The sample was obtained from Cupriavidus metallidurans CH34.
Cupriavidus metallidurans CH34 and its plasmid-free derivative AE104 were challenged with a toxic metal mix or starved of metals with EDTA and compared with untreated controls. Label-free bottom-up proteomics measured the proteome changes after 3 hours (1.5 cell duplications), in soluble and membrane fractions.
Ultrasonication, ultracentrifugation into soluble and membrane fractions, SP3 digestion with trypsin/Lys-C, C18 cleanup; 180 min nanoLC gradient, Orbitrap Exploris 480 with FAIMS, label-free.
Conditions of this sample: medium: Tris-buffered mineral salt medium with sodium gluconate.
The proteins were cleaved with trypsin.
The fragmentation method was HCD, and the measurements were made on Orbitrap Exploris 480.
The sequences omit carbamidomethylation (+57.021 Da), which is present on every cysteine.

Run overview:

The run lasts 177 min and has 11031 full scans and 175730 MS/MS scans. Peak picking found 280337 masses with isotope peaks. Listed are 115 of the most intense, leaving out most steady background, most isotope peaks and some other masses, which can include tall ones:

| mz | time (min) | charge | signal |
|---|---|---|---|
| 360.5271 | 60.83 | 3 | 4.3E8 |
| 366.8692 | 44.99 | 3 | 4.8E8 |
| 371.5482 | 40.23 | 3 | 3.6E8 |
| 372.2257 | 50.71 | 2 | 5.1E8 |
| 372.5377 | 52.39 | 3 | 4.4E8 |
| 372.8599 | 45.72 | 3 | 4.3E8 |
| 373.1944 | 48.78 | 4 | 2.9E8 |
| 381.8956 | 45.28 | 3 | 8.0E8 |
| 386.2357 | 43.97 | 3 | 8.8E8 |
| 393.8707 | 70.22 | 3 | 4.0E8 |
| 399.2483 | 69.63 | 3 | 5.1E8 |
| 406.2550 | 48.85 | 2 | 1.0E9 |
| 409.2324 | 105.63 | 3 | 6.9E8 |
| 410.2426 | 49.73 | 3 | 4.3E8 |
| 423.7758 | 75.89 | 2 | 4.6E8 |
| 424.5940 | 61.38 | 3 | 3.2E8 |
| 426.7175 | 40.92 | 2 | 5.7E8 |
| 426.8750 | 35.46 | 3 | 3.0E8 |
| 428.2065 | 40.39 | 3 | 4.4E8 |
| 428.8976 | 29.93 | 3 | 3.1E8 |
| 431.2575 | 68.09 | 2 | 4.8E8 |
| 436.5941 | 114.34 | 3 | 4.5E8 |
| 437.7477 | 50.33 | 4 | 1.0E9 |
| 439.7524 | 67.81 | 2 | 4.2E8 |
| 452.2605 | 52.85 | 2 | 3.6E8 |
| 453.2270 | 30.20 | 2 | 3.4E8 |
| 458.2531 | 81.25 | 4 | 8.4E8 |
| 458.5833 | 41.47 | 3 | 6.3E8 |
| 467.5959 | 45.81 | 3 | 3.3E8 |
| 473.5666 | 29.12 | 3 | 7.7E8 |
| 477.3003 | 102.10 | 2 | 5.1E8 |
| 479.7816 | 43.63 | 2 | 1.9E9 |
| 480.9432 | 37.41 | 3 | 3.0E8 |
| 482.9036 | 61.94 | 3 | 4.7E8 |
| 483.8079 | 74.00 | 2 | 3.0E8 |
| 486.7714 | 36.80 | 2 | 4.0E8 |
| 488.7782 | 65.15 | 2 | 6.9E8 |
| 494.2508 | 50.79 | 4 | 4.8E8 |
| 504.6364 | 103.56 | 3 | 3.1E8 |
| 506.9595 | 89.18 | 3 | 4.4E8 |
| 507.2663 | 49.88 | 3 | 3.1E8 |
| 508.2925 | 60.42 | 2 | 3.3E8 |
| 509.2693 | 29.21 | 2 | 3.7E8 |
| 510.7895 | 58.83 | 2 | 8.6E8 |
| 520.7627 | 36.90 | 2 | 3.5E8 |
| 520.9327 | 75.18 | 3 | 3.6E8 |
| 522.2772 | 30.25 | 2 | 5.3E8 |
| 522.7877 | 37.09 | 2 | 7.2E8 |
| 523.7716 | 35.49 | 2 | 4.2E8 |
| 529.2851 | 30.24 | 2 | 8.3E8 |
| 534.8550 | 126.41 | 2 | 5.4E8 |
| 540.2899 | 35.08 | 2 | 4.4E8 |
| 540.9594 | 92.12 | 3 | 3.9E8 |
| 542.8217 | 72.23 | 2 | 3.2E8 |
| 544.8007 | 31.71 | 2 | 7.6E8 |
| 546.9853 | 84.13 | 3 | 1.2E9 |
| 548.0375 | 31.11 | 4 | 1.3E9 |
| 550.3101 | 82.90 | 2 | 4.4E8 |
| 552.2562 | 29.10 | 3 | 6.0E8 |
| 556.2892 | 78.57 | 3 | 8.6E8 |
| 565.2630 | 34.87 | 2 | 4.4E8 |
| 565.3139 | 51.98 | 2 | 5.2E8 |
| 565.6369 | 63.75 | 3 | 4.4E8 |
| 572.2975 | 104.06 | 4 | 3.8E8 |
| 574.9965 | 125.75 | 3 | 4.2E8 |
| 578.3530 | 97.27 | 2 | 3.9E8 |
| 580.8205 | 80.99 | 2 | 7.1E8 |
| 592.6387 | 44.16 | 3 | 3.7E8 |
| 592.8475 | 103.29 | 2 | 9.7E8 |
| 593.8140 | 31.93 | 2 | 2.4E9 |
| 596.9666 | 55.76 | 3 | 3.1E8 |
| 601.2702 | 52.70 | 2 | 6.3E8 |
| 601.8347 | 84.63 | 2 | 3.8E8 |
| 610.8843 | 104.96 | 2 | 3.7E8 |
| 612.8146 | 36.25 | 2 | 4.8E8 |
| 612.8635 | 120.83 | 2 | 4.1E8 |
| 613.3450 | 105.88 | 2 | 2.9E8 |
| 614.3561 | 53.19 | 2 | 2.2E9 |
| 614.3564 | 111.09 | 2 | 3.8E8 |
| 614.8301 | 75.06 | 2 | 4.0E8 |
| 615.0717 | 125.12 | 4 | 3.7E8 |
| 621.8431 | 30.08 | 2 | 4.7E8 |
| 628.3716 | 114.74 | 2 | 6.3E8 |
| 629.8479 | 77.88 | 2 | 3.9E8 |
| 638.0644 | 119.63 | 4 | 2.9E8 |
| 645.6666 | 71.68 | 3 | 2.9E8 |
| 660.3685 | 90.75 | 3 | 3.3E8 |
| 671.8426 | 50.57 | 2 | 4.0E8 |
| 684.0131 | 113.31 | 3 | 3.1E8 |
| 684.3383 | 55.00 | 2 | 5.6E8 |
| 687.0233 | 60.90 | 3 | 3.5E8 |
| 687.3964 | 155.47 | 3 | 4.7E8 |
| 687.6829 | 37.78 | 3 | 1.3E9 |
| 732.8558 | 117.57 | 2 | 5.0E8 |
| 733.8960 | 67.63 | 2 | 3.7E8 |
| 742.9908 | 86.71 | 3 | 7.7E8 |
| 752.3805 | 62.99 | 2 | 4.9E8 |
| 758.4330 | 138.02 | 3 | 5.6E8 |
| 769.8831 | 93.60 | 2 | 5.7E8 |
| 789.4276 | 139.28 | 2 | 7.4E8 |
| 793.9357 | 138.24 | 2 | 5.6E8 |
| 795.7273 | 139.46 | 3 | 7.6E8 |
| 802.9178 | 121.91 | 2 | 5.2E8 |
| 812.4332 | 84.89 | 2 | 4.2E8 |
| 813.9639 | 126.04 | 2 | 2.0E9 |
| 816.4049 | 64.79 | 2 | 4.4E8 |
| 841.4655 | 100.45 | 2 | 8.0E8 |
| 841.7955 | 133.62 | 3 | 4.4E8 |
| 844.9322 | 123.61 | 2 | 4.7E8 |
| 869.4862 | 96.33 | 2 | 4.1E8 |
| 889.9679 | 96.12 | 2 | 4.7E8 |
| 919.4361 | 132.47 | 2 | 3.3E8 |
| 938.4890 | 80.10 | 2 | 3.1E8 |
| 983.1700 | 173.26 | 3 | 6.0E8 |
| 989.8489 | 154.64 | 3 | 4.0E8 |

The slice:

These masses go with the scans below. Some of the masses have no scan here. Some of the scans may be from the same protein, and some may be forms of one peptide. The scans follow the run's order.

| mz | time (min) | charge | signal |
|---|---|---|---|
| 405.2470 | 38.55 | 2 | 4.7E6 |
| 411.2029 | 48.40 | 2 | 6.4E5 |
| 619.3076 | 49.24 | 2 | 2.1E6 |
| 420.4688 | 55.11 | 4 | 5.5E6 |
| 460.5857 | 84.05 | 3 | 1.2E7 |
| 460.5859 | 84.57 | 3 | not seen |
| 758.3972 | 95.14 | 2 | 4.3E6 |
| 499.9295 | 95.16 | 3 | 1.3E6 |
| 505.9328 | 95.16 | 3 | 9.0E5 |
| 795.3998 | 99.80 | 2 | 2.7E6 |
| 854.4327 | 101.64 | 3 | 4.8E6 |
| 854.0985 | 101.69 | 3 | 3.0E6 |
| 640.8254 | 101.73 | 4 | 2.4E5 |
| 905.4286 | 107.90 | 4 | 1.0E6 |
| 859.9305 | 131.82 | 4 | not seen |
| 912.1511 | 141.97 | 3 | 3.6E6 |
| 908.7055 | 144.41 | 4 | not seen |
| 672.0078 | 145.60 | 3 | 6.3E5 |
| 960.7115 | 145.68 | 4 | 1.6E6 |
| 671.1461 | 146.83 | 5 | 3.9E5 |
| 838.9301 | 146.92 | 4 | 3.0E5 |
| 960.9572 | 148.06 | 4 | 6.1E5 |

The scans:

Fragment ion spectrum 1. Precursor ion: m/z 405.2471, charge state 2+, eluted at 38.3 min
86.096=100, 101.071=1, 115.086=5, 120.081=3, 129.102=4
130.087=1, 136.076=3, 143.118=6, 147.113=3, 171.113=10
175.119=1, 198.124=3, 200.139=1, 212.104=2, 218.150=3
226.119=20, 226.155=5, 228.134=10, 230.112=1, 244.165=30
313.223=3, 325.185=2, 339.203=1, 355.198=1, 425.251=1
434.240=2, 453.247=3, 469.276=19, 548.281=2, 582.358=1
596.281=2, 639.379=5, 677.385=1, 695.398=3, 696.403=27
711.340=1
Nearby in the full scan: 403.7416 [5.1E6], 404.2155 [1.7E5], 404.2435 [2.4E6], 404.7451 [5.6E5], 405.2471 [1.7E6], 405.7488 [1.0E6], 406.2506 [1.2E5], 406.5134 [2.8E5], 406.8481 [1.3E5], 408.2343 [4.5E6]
Marked peaks: 147.113 (y1), 244.165 (y2), 469.276 (y4), 582.358 (y5), 639.379 (y6), 696.403 (y7), 171.113 (b2), 228.134 (b3), 129.102 (y1-H2O), 130.087 (y1-NH3), 226.155 (y2-H2O), 355.198 (y3-NH3), 143.118 (a2), 200.139 (a3), 198.124 (int. PQ-CO), 226.119 (int. PQ), 325.185 (int. GGLP), 339.203 (int. LPQ), 86.096 (L/I immonium), 101.071 (Q immonium)
Proposed sequence: IGGLPQPK
Certainty: very strong, 99%
Source protein: DUF192 domain-containing protein (Rmet_2898, Q1LJA5)

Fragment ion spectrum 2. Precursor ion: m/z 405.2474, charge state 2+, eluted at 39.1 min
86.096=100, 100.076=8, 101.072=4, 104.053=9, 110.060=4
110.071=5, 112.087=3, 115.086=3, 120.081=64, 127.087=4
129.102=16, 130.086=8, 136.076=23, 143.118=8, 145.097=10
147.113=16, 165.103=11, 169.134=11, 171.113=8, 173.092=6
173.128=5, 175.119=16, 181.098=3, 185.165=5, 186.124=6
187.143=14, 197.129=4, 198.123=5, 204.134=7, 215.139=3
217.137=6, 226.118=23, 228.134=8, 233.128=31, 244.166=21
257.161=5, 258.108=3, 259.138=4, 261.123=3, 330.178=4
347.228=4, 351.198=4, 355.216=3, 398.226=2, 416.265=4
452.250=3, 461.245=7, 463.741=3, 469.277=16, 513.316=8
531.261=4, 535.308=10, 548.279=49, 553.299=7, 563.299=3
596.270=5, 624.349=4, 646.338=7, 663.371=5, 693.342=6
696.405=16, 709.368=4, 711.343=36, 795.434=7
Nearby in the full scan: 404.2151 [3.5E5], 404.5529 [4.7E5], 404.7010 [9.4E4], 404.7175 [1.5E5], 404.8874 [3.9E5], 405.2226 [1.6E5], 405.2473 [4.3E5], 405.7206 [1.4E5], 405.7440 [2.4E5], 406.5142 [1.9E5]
The same precursor as scan 1. The peaks in common include scan 1's b2, b3, y1, y2, y4 and y7.
Marked peaks: 147.113 (y1), 244.166 (y2), 469.277 (y4), 696.405 (y7), 171.113 (b2), 228.134 (b3), 129.102 (y1-H2O), 130.086 (y1-NH3), 452.250 (y4-NH3), 143.118 (a2), 86.096 (L/I immonium), 101.072 (Q immonium)
Proposed sequence: IGGLPQPK
Certainty: very strong, 99%
Source protein: DUF192 domain-containing protein (Rmet_2898, Q1LJA5)

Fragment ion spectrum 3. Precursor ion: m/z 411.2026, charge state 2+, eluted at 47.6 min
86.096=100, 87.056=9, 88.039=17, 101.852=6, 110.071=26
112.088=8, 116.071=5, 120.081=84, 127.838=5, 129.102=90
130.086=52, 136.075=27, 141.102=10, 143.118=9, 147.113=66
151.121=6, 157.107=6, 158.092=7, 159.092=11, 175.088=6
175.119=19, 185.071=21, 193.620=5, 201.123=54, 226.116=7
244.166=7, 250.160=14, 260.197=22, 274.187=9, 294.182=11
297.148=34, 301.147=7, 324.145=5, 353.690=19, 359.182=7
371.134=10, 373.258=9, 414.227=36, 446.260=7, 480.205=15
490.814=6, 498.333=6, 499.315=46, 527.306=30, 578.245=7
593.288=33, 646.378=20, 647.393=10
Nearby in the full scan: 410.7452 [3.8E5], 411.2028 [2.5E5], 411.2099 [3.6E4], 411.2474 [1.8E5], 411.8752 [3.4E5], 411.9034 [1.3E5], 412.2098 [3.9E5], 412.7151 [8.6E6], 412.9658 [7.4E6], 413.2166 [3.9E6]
Marked peaks: nothing assigned
Proposed sequence: not identified

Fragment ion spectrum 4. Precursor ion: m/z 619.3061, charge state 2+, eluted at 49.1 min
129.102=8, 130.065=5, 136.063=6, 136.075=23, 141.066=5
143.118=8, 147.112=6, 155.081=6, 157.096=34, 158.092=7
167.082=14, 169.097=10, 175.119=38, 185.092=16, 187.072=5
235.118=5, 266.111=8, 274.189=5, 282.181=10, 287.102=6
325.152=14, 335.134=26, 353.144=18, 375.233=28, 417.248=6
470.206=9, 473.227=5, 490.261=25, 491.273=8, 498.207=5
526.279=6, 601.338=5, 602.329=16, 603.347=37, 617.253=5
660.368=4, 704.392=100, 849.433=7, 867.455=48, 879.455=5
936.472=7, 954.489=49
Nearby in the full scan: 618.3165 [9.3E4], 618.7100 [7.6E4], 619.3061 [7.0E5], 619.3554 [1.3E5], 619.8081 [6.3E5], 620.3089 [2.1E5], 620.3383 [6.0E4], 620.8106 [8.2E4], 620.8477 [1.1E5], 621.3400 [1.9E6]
Marked peaks: 175.119 (y1), 274.189 (y2), 375.233 (y3), 490.261 (y4), 603.347 (y5), 704.392 (y6), 867.455 (y7), 954.489 (y8), 526.279 (y9++), 187.072 (b2), 158.092 (y1-NH3), 849.433 (y7-H2O), 936.472 (y8-H2O), 266.111 (b3-H2O), 353.144 (b4-H2O), 617.253 (b6-H2O), 155.081 (int. GP), 157.096 (int. PS-CO), 167.082 (int. PS-H2O), 185.092 (int. PS), 136.075 (Y immonium)
Proposed sequence: EGPSYTIDTVR
Certainty: very strong, 99%
Source protein: Probable nicotinate-nucleotide adenylyltransferase (nadD, Q1LQA8)

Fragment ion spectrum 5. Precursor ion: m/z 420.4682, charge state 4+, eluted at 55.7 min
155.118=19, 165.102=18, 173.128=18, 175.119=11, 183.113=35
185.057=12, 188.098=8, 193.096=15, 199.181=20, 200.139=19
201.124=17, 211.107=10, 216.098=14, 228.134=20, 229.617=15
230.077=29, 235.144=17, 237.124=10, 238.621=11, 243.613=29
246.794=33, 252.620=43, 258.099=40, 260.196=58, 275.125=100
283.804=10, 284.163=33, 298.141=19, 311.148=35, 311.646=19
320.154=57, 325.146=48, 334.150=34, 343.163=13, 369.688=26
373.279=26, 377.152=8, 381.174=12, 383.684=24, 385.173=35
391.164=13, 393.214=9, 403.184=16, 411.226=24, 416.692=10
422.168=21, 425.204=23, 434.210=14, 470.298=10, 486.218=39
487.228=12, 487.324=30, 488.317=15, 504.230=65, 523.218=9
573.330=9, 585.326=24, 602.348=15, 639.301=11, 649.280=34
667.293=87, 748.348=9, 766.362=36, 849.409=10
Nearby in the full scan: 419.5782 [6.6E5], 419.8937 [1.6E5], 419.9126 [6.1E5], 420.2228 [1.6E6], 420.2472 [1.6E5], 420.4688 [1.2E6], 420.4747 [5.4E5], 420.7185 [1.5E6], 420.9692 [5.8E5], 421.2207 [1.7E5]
Marked peaks: nothing assigned
Proposed sequence: unknown

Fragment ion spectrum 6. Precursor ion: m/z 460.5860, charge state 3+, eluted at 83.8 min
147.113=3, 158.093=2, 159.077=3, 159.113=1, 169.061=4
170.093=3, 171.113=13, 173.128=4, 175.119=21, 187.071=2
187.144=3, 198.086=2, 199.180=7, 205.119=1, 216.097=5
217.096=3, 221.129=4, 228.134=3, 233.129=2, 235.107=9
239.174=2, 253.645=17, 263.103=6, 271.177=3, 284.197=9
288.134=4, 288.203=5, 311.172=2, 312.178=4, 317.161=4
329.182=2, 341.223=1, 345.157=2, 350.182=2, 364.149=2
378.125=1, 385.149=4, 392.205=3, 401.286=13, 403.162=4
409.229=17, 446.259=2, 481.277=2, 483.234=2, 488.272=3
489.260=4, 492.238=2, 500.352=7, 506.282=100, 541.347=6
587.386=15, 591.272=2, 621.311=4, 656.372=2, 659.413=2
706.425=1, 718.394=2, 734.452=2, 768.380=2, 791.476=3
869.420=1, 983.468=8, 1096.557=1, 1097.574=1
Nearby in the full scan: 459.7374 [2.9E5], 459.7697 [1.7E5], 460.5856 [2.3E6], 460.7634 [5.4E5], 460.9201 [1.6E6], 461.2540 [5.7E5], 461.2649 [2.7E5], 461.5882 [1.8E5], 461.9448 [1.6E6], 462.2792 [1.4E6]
Marked peaks: 175.119 (y1), 312.178 (y2), 409.229 (y3), 205.119 (y3++), 506.282 (y4), 253.645 (y4++), 621.311 (y5), 768.380 (y6), 869.420 (y7), 983.468 (y9), 492.238 (y9++), 1096.557 (y10), 171.113 (b2), 284.197 (b3), 158.093 (y1-NH3), 392.205 (y3-NH3), 488.272 (y4-H2O), 489.260 (y4-NH3), 483.234 (y9-H2O++), 159.077 (int. GT), 198.086 (int. GGT-H2O), 216.097 (int. GGT), 228.134 (int. LGG), 235.107 (int. FD-CO), 263.103 (int. FD), 329.182 (int. LGGT), 364.149 (int. TFD)
Proposed sequence: LGILGGTFDPPHR
Certainty: very strong, 99%
Source protein: Probable nicotinate-nucleotide adenylyltransferase (nadD, Q1LQA8)
Likely interfering peptide: EGFSVLLR/2 at m/z 460.76, with 187.071 (b2), 288.203 (y2), 401.286 (y3), 500.352 (y4), 587.386 (y5), 734.452 (y6), 791.476 (y7)

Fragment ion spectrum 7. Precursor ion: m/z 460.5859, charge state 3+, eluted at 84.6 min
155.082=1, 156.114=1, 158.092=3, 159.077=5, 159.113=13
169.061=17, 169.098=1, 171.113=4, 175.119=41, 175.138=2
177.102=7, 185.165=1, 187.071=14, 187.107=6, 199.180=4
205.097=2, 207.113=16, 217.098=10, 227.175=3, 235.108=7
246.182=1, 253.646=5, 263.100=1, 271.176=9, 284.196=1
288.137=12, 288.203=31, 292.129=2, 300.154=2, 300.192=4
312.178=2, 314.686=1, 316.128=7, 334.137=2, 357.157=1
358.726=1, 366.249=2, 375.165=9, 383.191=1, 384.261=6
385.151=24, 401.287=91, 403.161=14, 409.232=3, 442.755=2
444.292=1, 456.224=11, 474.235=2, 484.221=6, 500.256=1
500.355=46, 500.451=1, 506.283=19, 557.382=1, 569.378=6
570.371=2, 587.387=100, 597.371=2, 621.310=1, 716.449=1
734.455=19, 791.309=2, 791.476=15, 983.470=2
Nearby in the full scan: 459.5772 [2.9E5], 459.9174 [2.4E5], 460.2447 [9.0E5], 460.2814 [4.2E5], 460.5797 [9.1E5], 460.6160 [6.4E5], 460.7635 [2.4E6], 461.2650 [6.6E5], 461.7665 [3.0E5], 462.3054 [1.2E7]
The same precursor as scan 6. The peaks in common include that scan's b3, y1, y2, y3, y4, y4++, y5 and y9.
Marked peaks: 175.119 (y1), 312.178 (y2), 409.232 (y3), 506.283 (y4), 253.646 (y4++), 621.310 (y5), 983.470 (y9), 171.113 (b2), 284.196 (b3), 158.092 (y1-NH3)
Proposed sequence: LGILGGTFDPPHR
Certainty: strong, 90%
Source protein: Probable nicotinate-nucleotide adenylyltransferase (nadD, Q1LQA8)

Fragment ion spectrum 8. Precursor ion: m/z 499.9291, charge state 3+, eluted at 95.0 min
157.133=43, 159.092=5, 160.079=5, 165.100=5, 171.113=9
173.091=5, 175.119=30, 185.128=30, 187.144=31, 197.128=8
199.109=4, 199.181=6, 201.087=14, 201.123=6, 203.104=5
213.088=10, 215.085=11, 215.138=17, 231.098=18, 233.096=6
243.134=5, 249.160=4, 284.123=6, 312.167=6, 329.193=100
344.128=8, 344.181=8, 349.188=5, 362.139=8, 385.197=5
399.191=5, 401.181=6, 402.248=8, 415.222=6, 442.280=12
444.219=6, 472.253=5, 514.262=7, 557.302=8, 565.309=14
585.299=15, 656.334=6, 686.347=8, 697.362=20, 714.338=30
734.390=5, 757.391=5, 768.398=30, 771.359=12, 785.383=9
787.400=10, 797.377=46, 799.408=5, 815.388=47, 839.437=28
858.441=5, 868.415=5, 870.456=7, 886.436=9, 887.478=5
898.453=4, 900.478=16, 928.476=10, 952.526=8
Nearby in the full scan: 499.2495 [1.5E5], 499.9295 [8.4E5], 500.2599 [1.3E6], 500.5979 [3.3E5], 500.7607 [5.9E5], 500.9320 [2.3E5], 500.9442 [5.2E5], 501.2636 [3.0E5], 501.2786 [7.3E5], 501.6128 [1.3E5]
Marked peaks: 175.119 (y1), 329.193 (y3), 165.100 (y3++), 444.219 (y4), 557.302 (y5), 697.362 (y7), 349.188 (y7++), 768.398 (y8), 839.437 (y9), 952.526 (y10), 185.128 (b2), 858.441 (b9), 312.167 (y3-NH3), 157.133 (a2), 344.128 (int. MTE-H2O), 344.181 (int. TEL), 362.139 (int. MTE)
Proposed sequence: LAMTELAAGT[-18.0106]LDPGR
Certainty: strong, 90%
Source protein: Probable nicotinate-nucleotide adenylyltransferase (nadD, Q1LQA8)

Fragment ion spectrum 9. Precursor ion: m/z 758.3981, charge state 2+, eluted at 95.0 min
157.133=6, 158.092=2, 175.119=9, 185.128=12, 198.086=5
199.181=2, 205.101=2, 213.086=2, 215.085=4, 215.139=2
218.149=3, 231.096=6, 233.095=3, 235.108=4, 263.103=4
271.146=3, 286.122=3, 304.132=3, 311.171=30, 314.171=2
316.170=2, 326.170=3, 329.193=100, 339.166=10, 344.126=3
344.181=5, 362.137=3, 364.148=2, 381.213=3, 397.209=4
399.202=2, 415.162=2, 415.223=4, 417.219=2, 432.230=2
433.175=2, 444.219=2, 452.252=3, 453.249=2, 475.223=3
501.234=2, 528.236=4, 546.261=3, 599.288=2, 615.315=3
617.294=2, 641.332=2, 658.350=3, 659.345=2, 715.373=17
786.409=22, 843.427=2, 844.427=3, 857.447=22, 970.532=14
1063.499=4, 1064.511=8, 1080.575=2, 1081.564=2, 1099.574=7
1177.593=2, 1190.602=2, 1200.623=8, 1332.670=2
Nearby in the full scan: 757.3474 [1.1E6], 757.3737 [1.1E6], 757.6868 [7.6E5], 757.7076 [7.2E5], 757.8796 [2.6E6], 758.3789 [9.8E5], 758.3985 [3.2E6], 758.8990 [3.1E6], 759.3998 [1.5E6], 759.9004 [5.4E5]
Against scan 8, this peptide measures about 18.02 Da heavier. The peaks in common include that scan's b2, y1, y3 and y4. Moved by the same mass: that scan's y7 to 715.373, y8 to 786.409, y9 to 857.447, y10 to 970.532.
Marked peaks: 175.119 (y1), 329.193 (y3), 444.219 (y4), 658.350 (y6), 715.373 (y7), 786.409 (y8), 857.447 (y9), 970.532 (y10), 1099.574 (y11), 1200.623 (y12), 185.128 (b2), 316.170 (b3), 417.219 (b4), 546.261 (b5), 659.345 (b6), 158.092 (y1-NH3), 1081.564 (y11-H2O), 399.202 (b4-H2O), 641.332 (b6-H2O), 157.133 (a2), 205.101 (int. MT-CO), 213.086 (int. DP), 215.085 (int. MT-H2O), 215.139 (int. TL), 231.096 (int. TE), 233.095 (int. MT), 286.122 (int. AMT-H2O), 304.132 (int. AMT), 314.171 (int. ELA), 326.170 (int. LDP), 344.126 (int. MTE-H2O), 344.181 (int. TEL), 362.137 (int. MTE), 433.175 (int. AMTE), 475.223 (int. MTEL)
Proposed sequence: LAMTELAAGTLDPGR
Certainty: very strong, 99%
Source protein: Probable nicotinate-nucleotide adenylyltransferase (nadD, Q1LQA8)

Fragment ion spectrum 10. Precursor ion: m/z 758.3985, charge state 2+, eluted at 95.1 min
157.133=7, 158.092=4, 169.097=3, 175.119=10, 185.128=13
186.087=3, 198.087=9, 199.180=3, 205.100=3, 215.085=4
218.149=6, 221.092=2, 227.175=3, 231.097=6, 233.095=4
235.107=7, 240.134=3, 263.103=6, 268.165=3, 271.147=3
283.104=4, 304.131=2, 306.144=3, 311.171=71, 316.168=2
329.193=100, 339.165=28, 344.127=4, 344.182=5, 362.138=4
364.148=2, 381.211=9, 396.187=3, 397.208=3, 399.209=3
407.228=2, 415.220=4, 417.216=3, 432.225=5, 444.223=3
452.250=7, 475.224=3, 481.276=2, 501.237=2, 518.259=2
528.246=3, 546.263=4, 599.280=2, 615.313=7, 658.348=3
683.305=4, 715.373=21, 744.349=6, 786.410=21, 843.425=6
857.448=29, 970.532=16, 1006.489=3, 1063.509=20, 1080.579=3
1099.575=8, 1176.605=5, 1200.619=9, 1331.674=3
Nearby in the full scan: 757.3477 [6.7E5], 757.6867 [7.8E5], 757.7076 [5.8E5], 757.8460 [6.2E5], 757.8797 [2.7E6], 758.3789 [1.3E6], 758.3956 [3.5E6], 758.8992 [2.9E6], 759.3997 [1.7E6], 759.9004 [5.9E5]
Same precursor as scan 9 and at about the same time. The peaks in common include scan 9's y4, y6, y7, y8, y9, y10, y11 and y12.
Marked peaks: 175.119 (y1), 329.193 (y3), 444.223 (y4), 658.348 (y6), 715.373 (y7), 786.410 (y8), 857.448 (y9), 970.532 (y10), 1099.575 (y11), 1200.619 (y12), 1331.674 (y13), 185.128 (b2), 316.168 (b3), 417.216 (b4), 546.263 (b5), 158.092 (y1-NH3), 399.209 (b4-H2O), 528.246 (b5-H2O), 157.133 (a2), 205.100 (int. MT-CO), 215.085 (int. MT-H2O), 231.097 (int. TE), 233.095 (int. MT), 304.131 (int. AMT), 344.127 (int. MTE-H2O), 344.182 (int. TEL), 362.138 (int. MTE), 415.220 (int. TELA), 475.224 (int. MTEL)
Proposed sequence: LAMTELAAGTLDPGR
Certainty: very strong, 99%
Source protein: Probable nicotinate-nucleotide adenylyltransferase (nadD, Q1LQA8)

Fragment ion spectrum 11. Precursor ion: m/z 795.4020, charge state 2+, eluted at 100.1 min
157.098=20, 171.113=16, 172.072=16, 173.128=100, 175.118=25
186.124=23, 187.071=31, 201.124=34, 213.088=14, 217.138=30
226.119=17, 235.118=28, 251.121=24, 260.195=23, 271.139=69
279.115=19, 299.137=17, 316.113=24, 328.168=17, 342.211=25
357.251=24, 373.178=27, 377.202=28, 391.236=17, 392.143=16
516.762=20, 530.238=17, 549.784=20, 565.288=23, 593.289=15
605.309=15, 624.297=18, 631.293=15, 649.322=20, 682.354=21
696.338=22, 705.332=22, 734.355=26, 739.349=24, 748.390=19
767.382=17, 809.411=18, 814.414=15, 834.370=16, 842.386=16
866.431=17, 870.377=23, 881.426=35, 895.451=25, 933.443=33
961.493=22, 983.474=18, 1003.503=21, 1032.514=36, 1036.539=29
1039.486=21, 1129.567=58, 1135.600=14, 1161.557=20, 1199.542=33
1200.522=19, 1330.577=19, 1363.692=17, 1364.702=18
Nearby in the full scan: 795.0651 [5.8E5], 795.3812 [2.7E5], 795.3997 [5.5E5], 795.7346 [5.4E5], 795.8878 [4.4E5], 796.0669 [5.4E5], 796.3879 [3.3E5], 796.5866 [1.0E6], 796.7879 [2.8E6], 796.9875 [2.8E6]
Marked peaks: nothing assigned
Proposed sequence: unassigned

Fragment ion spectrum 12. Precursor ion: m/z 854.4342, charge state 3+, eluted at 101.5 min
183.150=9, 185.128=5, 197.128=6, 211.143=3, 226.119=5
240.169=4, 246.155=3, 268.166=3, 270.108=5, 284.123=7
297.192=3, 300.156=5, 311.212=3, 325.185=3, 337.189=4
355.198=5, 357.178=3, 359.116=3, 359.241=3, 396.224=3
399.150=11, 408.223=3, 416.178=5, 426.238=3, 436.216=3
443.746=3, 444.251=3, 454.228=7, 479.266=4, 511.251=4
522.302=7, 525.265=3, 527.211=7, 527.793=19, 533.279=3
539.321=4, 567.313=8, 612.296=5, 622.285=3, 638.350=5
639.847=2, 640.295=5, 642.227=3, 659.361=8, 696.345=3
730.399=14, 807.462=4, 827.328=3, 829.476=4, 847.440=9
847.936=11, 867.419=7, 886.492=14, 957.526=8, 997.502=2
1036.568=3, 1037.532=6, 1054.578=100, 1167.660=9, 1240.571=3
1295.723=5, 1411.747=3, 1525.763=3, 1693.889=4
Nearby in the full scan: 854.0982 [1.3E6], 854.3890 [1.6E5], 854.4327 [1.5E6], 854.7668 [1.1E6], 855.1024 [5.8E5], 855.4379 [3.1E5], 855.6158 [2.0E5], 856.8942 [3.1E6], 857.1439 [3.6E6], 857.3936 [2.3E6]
Marked peaks: 246.155 (y2), 359.241 (y3), 522.302 (y4), 659.361 (y5), 730.399 (y6), 886.492 (y8), 443.746 (y8++), 957.526 (y9), 479.266 (y9++), 1054.578 (y10), 527.793 (y10++), 1167.660 (y11), 1295.723 (y12), 1525.763 (y14), 847.440 (y16++), 185.128 (b2), 300.156 (b3), 357.178 (b4), 454.228 (b5), 567.313 (b6), 638.350 (b7), 867.419 (b9), 639.847 (y12-NH3++), 436.216 (b5-H2O), 539.321 (a6), 183.150 (int. PI-CO), 211.143 (int. PI), 226.119 (int. PAG), 268.166 (int. GPI), 270.108 (int. DGP), 284.123 (int. DPA), 325.185 (int. PAGV), 396.224 (int. PIAN), 399.150 (int. DPAD), 511.251 (int. PIAND), 527.211 (int. PADDQ), 533.279 (int. PAGVAH), 640.295 (int. PADDQL), 444.251 (y8++ iso1), 847.936 (y16++ iso1)
Proposed sequence: LADGPIANDPADDQLPAGVAHYIAR via the M+1 peak
Certainty: very strong, 99%
Source protein: Probable nicotinate-nucleotide adenylyltransferase (nadD, Q1LQA8)

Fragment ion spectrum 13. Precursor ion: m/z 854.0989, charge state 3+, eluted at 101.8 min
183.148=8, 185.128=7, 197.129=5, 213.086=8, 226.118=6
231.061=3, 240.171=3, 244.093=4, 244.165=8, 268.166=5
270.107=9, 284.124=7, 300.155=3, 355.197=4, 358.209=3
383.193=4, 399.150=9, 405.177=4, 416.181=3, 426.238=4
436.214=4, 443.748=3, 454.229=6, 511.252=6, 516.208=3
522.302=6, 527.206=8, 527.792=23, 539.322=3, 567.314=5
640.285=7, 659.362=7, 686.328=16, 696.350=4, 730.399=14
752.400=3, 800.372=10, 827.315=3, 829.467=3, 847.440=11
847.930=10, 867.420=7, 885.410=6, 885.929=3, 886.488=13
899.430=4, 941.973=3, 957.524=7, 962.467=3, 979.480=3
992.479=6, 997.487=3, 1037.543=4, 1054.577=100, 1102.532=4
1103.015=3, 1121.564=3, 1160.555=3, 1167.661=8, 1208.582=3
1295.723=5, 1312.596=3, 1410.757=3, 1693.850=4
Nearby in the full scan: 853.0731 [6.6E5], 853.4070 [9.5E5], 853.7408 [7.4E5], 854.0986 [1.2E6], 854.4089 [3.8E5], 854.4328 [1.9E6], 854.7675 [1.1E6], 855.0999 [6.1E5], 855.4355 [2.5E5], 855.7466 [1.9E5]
Marked peaks: 522.302 (y4), 659.362 (y5), 730.399 (y6), 829.467 (y7), 886.488 (y8), 443.748 (y8++), 957.524 (y9), 1054.577 (y10), 527.792 (y10++), 1167.661 (y11), 1295.723 (y12), 1410.757 (y13), 1693.850 (y16), 847.440 (y16++), 997.487 (y19++), 185.128 (b2), 300.155 (b3), 454.229 (b5), 567.314 (b6), 752.400 (b8), 867.420 (b9), 1037.543 (y10-NH3), 436.214 (b5-H2O), 539.322 (a6), 213.086 (int. DP), 226.118 (int. PAG), 231.061 (int. DD), 244.093 (int. DQ), 268.166 (int. GPI), 270.107 (int. DGP), 284.124 (int. DPA), 383.193 (int. DGPI), 399.150 (int. DPAD), 511.252 (int. PIAND), 527.206 (int. PADDQ)
Proposed sequence: LADGPIANDPADDQLPAGVAHYIAR
Certainty: very strong, 99%
Source protein: Probable nicotinate-nucleotide adenylyltransferase (nadD, Q1LQA8)

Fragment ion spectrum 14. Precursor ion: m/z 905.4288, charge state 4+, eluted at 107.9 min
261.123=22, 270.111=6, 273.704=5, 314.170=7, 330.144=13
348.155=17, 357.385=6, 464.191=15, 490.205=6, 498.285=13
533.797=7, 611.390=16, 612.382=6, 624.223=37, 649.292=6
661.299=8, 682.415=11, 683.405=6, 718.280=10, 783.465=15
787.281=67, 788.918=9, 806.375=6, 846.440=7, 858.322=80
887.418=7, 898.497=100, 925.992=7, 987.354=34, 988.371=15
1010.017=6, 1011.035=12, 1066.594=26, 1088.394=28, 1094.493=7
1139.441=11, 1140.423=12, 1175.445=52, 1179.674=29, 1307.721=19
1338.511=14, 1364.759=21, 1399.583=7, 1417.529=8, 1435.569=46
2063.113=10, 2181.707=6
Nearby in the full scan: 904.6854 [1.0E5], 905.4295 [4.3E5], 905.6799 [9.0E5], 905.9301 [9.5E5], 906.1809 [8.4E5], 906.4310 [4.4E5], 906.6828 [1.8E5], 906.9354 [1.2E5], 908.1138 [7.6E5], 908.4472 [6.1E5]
Marked peaks: nothing assigned
Proposed sequence: unknown

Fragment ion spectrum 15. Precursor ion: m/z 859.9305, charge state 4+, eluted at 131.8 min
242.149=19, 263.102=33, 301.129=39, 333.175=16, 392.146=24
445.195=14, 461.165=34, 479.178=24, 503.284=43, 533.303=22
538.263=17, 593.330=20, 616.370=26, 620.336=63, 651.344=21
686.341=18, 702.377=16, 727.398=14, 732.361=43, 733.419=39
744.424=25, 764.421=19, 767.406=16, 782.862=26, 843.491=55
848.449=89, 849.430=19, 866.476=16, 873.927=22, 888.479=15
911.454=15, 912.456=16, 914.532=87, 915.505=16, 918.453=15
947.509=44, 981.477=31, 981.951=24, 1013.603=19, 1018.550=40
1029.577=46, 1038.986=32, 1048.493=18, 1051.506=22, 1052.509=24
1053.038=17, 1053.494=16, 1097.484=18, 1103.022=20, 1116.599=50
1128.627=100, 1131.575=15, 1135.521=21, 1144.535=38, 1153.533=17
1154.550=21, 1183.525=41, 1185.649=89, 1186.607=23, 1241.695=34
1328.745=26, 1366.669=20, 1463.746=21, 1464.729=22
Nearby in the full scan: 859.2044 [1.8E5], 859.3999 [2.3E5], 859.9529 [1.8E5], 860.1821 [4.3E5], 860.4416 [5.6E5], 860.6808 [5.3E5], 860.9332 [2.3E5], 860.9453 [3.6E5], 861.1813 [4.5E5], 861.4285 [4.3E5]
Marked peaks: 533.303 (y5), 620.336 (y6), 733.419 (y7), 848.449 (y8), 947.509 (y9), 1018.550 (y10), 538.263 (b5), 651.344 (b6), 764.421 (b7), 1052.509 (b9), 981.477 (b17++), 1038.986 (b18++), 1103.022 (b19++), 1153.533 (b20++), 1144.535 (b20-H2O++)
Proposed sequence: LADTHLIQCTPSGHMWIDQTLAVDLSSTGLR
Certainty: strong, 90%
Source protein: Probable nicotinate-nucleotide adenylyltransferase (nadD, Q1LQA8)
Likely interfering peptide: FDESIDVAVQLGIDAK/2 at m/z 860.45, with 263.102 (b2), 333.175 (y3), 392.146 (b3), 479.178 (b4), 503.284 (y5), 616.370 (y6), 744.424 (y7), 843.491 (y8), 914.532 (y9), 1013.603 (y10), 1128.627 (y11), 1328.745 (y13)

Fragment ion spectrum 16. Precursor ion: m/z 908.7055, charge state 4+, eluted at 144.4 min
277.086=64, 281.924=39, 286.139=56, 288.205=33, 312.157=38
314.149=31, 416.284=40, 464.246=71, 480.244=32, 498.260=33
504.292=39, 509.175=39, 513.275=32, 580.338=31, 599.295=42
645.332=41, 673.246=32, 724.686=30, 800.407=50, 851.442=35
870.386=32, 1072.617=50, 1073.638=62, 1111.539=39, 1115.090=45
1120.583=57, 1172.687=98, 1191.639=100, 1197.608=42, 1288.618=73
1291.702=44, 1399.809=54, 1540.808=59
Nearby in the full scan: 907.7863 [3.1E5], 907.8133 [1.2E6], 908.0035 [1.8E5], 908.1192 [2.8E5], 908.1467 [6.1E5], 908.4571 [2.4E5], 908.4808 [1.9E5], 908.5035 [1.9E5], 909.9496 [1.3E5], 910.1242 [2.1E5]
Marked peaks: nothing assigned
Proposed sequence: unknown

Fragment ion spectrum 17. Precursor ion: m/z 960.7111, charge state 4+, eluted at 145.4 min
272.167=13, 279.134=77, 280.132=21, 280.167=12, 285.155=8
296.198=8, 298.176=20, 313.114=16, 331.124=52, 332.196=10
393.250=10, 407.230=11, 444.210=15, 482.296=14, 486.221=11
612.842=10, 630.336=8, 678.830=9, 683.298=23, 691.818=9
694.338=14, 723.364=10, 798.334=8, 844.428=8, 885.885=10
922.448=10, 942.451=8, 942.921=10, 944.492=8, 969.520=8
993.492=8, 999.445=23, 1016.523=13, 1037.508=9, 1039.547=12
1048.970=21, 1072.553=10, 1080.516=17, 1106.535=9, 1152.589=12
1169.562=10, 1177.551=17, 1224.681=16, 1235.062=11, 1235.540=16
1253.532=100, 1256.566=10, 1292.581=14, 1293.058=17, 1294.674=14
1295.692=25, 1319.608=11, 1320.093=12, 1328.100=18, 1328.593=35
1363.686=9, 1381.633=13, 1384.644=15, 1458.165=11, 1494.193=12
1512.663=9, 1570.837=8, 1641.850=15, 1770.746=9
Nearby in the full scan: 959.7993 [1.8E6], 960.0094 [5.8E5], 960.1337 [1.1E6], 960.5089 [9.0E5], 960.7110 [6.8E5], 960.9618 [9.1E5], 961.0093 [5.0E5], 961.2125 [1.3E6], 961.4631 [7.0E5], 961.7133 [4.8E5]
Marked peaks: 272.167 (y2), 683.298 (y5), 798.334 (y6), 1253.532 (y10), 1381.633 (y11), 1512.663 (y12), 1770.746 (y14), 885.885 (y14++), 999.445 (y16++), 1048.970 (y17++), 1177.551 (y20++), 1235.062 (y21++), 1292.581 (y22++), 1328.100 (y23++), 1384.644 (y24++), 1458.165 (y25++), 331.124 (b3), 444.210 (b4), 1072.553 (b10), 1235.540 (y10-H2O), 313.114 (b3-H2O), 723.364 (b7-H2O), 280.167 (int. PLS-H2O), 298.176 (int. PLS), 332.196 (int. IAF), 482.296 (int. PLSIA), 486.221 (int. NIEE), 1328.593 (y23++ iso1)
Proposed sequence: NTDLPLSIAFLADDGSIVNIEEMKPQTEDNHCPR
Certainty: very strong, 99%
Source protein: DUF192 domain-containing protein (Rmet_2898, Q1LJA5)

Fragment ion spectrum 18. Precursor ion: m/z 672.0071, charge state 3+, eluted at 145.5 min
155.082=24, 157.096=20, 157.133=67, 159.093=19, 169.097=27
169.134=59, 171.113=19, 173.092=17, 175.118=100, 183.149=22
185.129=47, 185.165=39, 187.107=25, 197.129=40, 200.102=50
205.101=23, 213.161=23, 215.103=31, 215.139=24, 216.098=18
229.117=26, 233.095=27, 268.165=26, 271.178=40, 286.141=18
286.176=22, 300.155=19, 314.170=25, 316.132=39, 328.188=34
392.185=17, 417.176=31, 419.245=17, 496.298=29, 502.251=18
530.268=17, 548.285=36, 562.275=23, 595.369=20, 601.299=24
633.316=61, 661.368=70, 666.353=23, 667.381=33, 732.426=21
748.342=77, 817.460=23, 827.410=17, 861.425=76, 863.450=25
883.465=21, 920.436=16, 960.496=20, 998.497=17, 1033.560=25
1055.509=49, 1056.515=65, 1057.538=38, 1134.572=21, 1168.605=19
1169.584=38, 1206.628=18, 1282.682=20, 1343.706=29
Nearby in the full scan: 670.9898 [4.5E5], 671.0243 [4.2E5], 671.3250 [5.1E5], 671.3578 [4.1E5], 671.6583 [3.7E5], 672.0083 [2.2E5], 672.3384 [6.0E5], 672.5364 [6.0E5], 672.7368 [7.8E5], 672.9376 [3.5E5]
Marked peaks: 175.118 (y1), 562.275 (y4), 633.316 (y5), 748.342 (y6), 861.425 (y7), 960.496 (y8), 1057.538 (y9), 155.082 (b2), 417.176 (b4), 530.268 (b5), 601.299 (b6), 286.141 (int. LDG), 300.155 (int. DLA), 328.188 (int. VLD)
Proposed sequence: PGFDLAALDGPVLDAMQQR
Certainty: very strong, 99%
Source protein: Probable nicotinate-nucleotide adenylyltransferase (nadD, Q1LQA8)

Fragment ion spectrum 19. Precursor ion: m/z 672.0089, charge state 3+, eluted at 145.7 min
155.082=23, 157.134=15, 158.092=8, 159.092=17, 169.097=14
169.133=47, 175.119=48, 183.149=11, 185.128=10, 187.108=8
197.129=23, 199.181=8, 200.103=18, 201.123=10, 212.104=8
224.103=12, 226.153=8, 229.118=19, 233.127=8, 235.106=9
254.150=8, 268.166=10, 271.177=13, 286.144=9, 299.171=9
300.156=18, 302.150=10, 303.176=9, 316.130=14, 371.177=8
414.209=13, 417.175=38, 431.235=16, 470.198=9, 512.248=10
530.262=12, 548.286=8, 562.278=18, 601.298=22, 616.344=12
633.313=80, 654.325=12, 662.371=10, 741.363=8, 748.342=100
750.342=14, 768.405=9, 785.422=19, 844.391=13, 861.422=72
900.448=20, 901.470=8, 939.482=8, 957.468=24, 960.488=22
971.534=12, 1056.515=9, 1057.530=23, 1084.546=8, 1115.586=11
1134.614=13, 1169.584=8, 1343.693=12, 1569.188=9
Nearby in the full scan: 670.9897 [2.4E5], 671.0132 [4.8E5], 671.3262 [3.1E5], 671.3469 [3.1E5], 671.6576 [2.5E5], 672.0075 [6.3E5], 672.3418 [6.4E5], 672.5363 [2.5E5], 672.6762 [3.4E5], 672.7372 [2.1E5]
Same precursor as scan 18 and at about the same time. Shared peaks include scan 18's b5, b6, y1, y4, y5, y6, y7 and y8.
Marked peaks: 175.119 (y1), 303.176 (y2), 431.235 (y3), 562.278 (y4), 633.313 (y5), 748.342 (y6), 861.422 (y7), 960.488 (y8), 155.082 (b2), 302.150 (b3), 417.175 (b4), 530.262 (b5), 601.298 (b6), 785.422 (b8), 900.448 (b9), 957.468 (b10), 158.092 (y1-NH3), 414.209 (y3-NH3), 844.391 (y7-NH3), 512.248 (b5-H2O), 654.325 (b7-H2O), 157.134 (int. LA-CO), 169.133 (int. PV-CO), 185.128 (int. LA), 197.129 (int. PV), 201.123 (int. DL-CO), 229.118 (int. DL), 254.150 (int. GPV), 300.156 (int. DLA)
Proposed sequence: PGFDLAALDGPVLDAMQQR
Certainty: very strong, 99%
Source protein: Probable nicotinate-nucleotide adenylyltransferase (nadD, Q1LQA8)

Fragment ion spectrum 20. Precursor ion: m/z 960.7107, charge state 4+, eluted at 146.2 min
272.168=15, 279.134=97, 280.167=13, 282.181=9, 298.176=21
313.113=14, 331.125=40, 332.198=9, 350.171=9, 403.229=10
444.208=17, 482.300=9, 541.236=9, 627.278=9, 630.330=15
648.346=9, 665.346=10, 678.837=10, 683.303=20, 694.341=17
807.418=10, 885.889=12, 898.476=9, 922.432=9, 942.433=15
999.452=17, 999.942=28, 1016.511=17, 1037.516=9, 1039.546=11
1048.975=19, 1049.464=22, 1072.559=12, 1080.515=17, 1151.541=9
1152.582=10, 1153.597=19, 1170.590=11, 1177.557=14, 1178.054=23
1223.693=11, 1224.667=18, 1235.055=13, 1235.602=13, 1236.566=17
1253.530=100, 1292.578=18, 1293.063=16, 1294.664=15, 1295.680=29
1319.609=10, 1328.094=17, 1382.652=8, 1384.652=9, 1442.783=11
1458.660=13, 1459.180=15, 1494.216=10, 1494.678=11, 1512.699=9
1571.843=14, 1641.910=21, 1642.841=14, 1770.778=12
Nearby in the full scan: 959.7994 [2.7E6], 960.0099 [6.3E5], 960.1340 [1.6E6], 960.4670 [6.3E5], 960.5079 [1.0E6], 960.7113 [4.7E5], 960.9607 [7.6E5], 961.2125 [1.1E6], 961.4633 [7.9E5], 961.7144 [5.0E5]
The same precursor as scan 17. The peaks in common include scan 17's y14++, y16++, y17++, y20++, y21++, y22++, y23++ and y24++.
Marked peaks: 272.168 (y2), 683.303 (y5), 1253.530 (y10), 627.278 (y10++), 1770.778 (y14), 885.889 (y14++), 942.433 (y15++), 999.452 (y16++), 1048.975 (y17++), 1177.557 (y20++), 1235.055 (y21++), 1292.578 (y22++), 1328.094 (y23++), 1384.652 (y24++), 1170.590 (y31+++), 331.125 (b3), 444.208 (b4), 1072.559 (b10), 1494.678 (y12-H2O), 313.113 (b3-H2O), 280.167 (int. PLS-H2O), 298.176 (int. PLS), 332.198 (int. IAF), 482.300 (int. PLSIA), 1178.054 (y20++ iso1)
Proposed sequence: NTDLPLSIAFLADDGSIVNIEEMKPQTEDNHCPR
Certainty: strong, 90%
Source protein: DUF192 domain-containing protein (Rmet_2898, Q1LJA5)

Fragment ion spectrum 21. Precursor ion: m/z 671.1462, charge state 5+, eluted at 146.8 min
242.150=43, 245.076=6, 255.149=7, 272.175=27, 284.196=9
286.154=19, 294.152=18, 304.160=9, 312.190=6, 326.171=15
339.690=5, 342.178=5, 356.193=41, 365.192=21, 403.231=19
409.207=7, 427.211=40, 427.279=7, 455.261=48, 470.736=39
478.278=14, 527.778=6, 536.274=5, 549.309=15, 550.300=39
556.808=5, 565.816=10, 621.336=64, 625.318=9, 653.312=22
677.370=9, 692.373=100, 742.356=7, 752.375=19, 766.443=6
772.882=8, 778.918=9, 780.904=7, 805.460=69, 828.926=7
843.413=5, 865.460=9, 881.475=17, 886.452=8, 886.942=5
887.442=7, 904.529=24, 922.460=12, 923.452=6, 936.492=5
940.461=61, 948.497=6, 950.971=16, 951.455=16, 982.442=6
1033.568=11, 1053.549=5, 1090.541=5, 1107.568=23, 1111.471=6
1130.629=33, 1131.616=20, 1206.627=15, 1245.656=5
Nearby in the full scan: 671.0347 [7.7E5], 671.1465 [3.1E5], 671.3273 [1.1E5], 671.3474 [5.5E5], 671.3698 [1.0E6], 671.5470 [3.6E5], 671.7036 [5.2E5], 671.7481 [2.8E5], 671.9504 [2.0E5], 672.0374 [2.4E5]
Marked peaks: 742.356 (y6), 843.413 (y7), 940.461 (y8), 470.736 (y8++), 1053.549 (y9), 294.152 (b3), 365.192 (b4), 478.278 (b5), 549.309 (b6), 677.370 (b7), 828.926 (b15++), 886.452 (b16++), 950.971 (b17++), 1206.627 (b21++), 922.460 (y8-H2O), 923.452 (y8-NH3), 284.196 (int. VAL), 312.190 (int. IPT)
Proposed sequence: GHVALAQLCIDHLDLDELVWIPTGHSWQK
Certainty: strong, 90%
Source protein: Probable nicotinate-nucleotide adenylyltransferase (nadD, Q1LQA8)
Likely interfering peptide: LQNVPLTDPEVLAAFVER/3 at m/z 671.04, with 242.150 (b2), 304.160 (y2), 356.193 (b3), 403.231 (y3), 455.261 (b4), 550.300 (y4), 621.336 (y5), 692.373 (y6), 766.443 (b7), 805.460 (y7), 881.475 (b8), 904.529 (y8), 1033.568 (y9), 1107.568 (b10)

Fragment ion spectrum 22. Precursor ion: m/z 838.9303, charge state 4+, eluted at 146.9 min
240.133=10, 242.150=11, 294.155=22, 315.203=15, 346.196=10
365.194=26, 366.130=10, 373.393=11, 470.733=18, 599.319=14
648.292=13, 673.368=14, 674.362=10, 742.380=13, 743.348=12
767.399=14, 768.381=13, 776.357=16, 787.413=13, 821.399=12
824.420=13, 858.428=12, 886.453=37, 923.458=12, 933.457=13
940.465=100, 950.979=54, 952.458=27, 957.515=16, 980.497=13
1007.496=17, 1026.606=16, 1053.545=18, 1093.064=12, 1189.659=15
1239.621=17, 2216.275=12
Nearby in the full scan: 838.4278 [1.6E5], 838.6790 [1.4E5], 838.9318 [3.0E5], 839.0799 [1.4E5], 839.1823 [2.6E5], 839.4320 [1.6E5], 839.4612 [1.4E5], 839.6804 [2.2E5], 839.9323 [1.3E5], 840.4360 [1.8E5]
Marked peaks: 940.465 (y8), 470.733 (y8++), 1053.545 (y9), 1239.621 (y10), 824.420 (y28++++), 294.155 (b3), 365.194 (b4), 886.453 (b16++), 950.979 (b17++), 1007.496 (b18++), 933.457 (b9-NH3), 242.150 (int. QL)
Proposed sequence: GHVALAQLCIDHLDLDELVWIPTGHSWQK via the M+1 peak
Certainty: strong, 90%
Source protein: Probable nicotinate-nucleotide adenylyltransferase (nadD, Q1LQA8)

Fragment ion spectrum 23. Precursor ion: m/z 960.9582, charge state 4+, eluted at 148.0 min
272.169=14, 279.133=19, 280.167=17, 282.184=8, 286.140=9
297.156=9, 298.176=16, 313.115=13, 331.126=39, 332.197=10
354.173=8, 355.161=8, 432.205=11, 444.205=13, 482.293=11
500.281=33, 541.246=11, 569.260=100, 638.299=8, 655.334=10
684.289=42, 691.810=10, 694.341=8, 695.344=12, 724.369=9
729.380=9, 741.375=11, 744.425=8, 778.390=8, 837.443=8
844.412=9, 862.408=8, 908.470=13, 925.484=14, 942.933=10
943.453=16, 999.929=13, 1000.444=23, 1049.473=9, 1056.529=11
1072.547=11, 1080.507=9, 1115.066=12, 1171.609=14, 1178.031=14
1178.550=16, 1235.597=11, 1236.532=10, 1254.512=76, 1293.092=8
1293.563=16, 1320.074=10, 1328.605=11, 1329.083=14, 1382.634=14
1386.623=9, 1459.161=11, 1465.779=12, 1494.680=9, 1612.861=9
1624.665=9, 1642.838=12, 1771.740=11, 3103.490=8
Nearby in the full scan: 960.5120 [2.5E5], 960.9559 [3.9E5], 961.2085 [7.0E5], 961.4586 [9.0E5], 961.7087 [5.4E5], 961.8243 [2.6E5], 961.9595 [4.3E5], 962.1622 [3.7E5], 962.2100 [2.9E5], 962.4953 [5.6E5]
Against scan 17, the neutral mass is about 0.99 Da heavier. The peaks in common include scan 17's b3, b4, b10 and y2. Shifted by that mass, divided by the ion's charge: scan 17's y5 to 684.289, y10 to 1254.512, y11 to 1382.634, y14 to 1771.740, y16++ to 999.929.
Marked peaks: 272.169 (y2), 432.205 (y3), 569.260 (y4), 684.289 (y5), 1254.512 (y10), 1382.634 (y11), 691.810 (y11++), 1771.740 (y14), 942.933 (y15++), 999.929 (y16++), 1049.473 (y17++), 1178.031 (y20++), 1328.605 (y23++), 331.126 (b3), 444.205 (b4), 741.375 (b7), 925.484 (b9), 1072.547 (b10), 1624.665 (y13-H2O), 1320.074 (y23-NH3++), 313.115 (b3-H2O), 837.443 (b8-NH3), 908.470 (b9-NH3), 280.167 (int. PLS-H2O), 298.176 (int. PLS), 332.197 (int. IAF), 482.293 (int. PLSIA)
Proposed sequence: NTDLPLSIAFLADDGSIVNIEEMKPQTEDN[+0.9840]HCPR
Certainty: very strong, 98%
Source protein: DUF192 domain-containing protein (Rmet_2898, Q1LJA5)

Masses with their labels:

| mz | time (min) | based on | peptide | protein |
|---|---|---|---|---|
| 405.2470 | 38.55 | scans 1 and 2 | IGGLPQPK | DUF192 domain-containing protein (Q1LJA5) |
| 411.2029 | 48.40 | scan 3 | unknown | - |
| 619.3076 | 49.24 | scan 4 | EGPSYTIDTVR | nadD |
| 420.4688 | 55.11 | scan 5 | unknown | - |
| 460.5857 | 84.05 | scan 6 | LGILGGTFDPPHR | nadD |
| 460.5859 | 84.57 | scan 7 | LGILGGTFDPPHR | nadD |
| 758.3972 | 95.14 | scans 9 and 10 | LAMTELAAGTLDPGR | nadD |
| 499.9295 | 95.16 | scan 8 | LAMTELAAGT[-18.0106]LDPGR | nadD |
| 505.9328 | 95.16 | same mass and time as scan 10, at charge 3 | LAMTELAAGTLDPGR | nadD |
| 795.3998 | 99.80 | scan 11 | unknown | - |
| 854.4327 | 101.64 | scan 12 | LADGPIANDPADDQLPAGVAHYIAR via the M+1 peak | nadD |
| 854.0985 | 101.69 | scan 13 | LADGPIANDPADDQLPAGVAHYIAR | nadD |
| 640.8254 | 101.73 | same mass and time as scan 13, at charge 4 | LADGPIANDPADDQLPAGVAHYIAR | nadD |
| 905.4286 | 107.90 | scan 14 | unknown | - |
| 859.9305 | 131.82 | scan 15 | LADTHLIQCTPSGHMWIDQTLAVDLSSTGLR | nadD |
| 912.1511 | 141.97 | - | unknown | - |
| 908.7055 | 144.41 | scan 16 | unknown | - |
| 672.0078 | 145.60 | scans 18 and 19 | PGFDLAALDGPVLDAMQQR | nadD |
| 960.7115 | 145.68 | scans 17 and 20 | NTDLPLSIAFLADDGSIVNIEEMKPQTEDNHCPR | DUF192 domain-containing protein (Q1LJA5) |
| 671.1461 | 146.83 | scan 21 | GHVALAQLCIDHLDLDELVWIPTGHSWQK | nadD |
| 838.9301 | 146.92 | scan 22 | GHVALAQLCIDHLDLDELVWIPTGHSWQK via the M+1 peak | nadD |
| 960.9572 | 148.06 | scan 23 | NTDLPLSIAFLADDGSIVNIEEMKPQTEDN[+0.9840]HCPR | DUF192 domain-containing protein (Q1LJA5) |

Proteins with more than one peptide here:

- Scans 1, 2, 17, 20 and 23: 2 peptides of DUF192 domain-containing protein (Rmet_2898, Q1LJA5). These scans cover residues 95-128 and 153-160 of its 160 residues.
- Scans 4, 6, 7, 8, 9, 10, 12, 13, 15, 18, 19, 21 and 22: 7 peptides of Probable nicotinate-nucleotide adenylyltransferase (nadD, Q1LQA8). These scans cover residues 18-59, 70-84, 97-107, 152-201 and 204-228 of its 235 residues.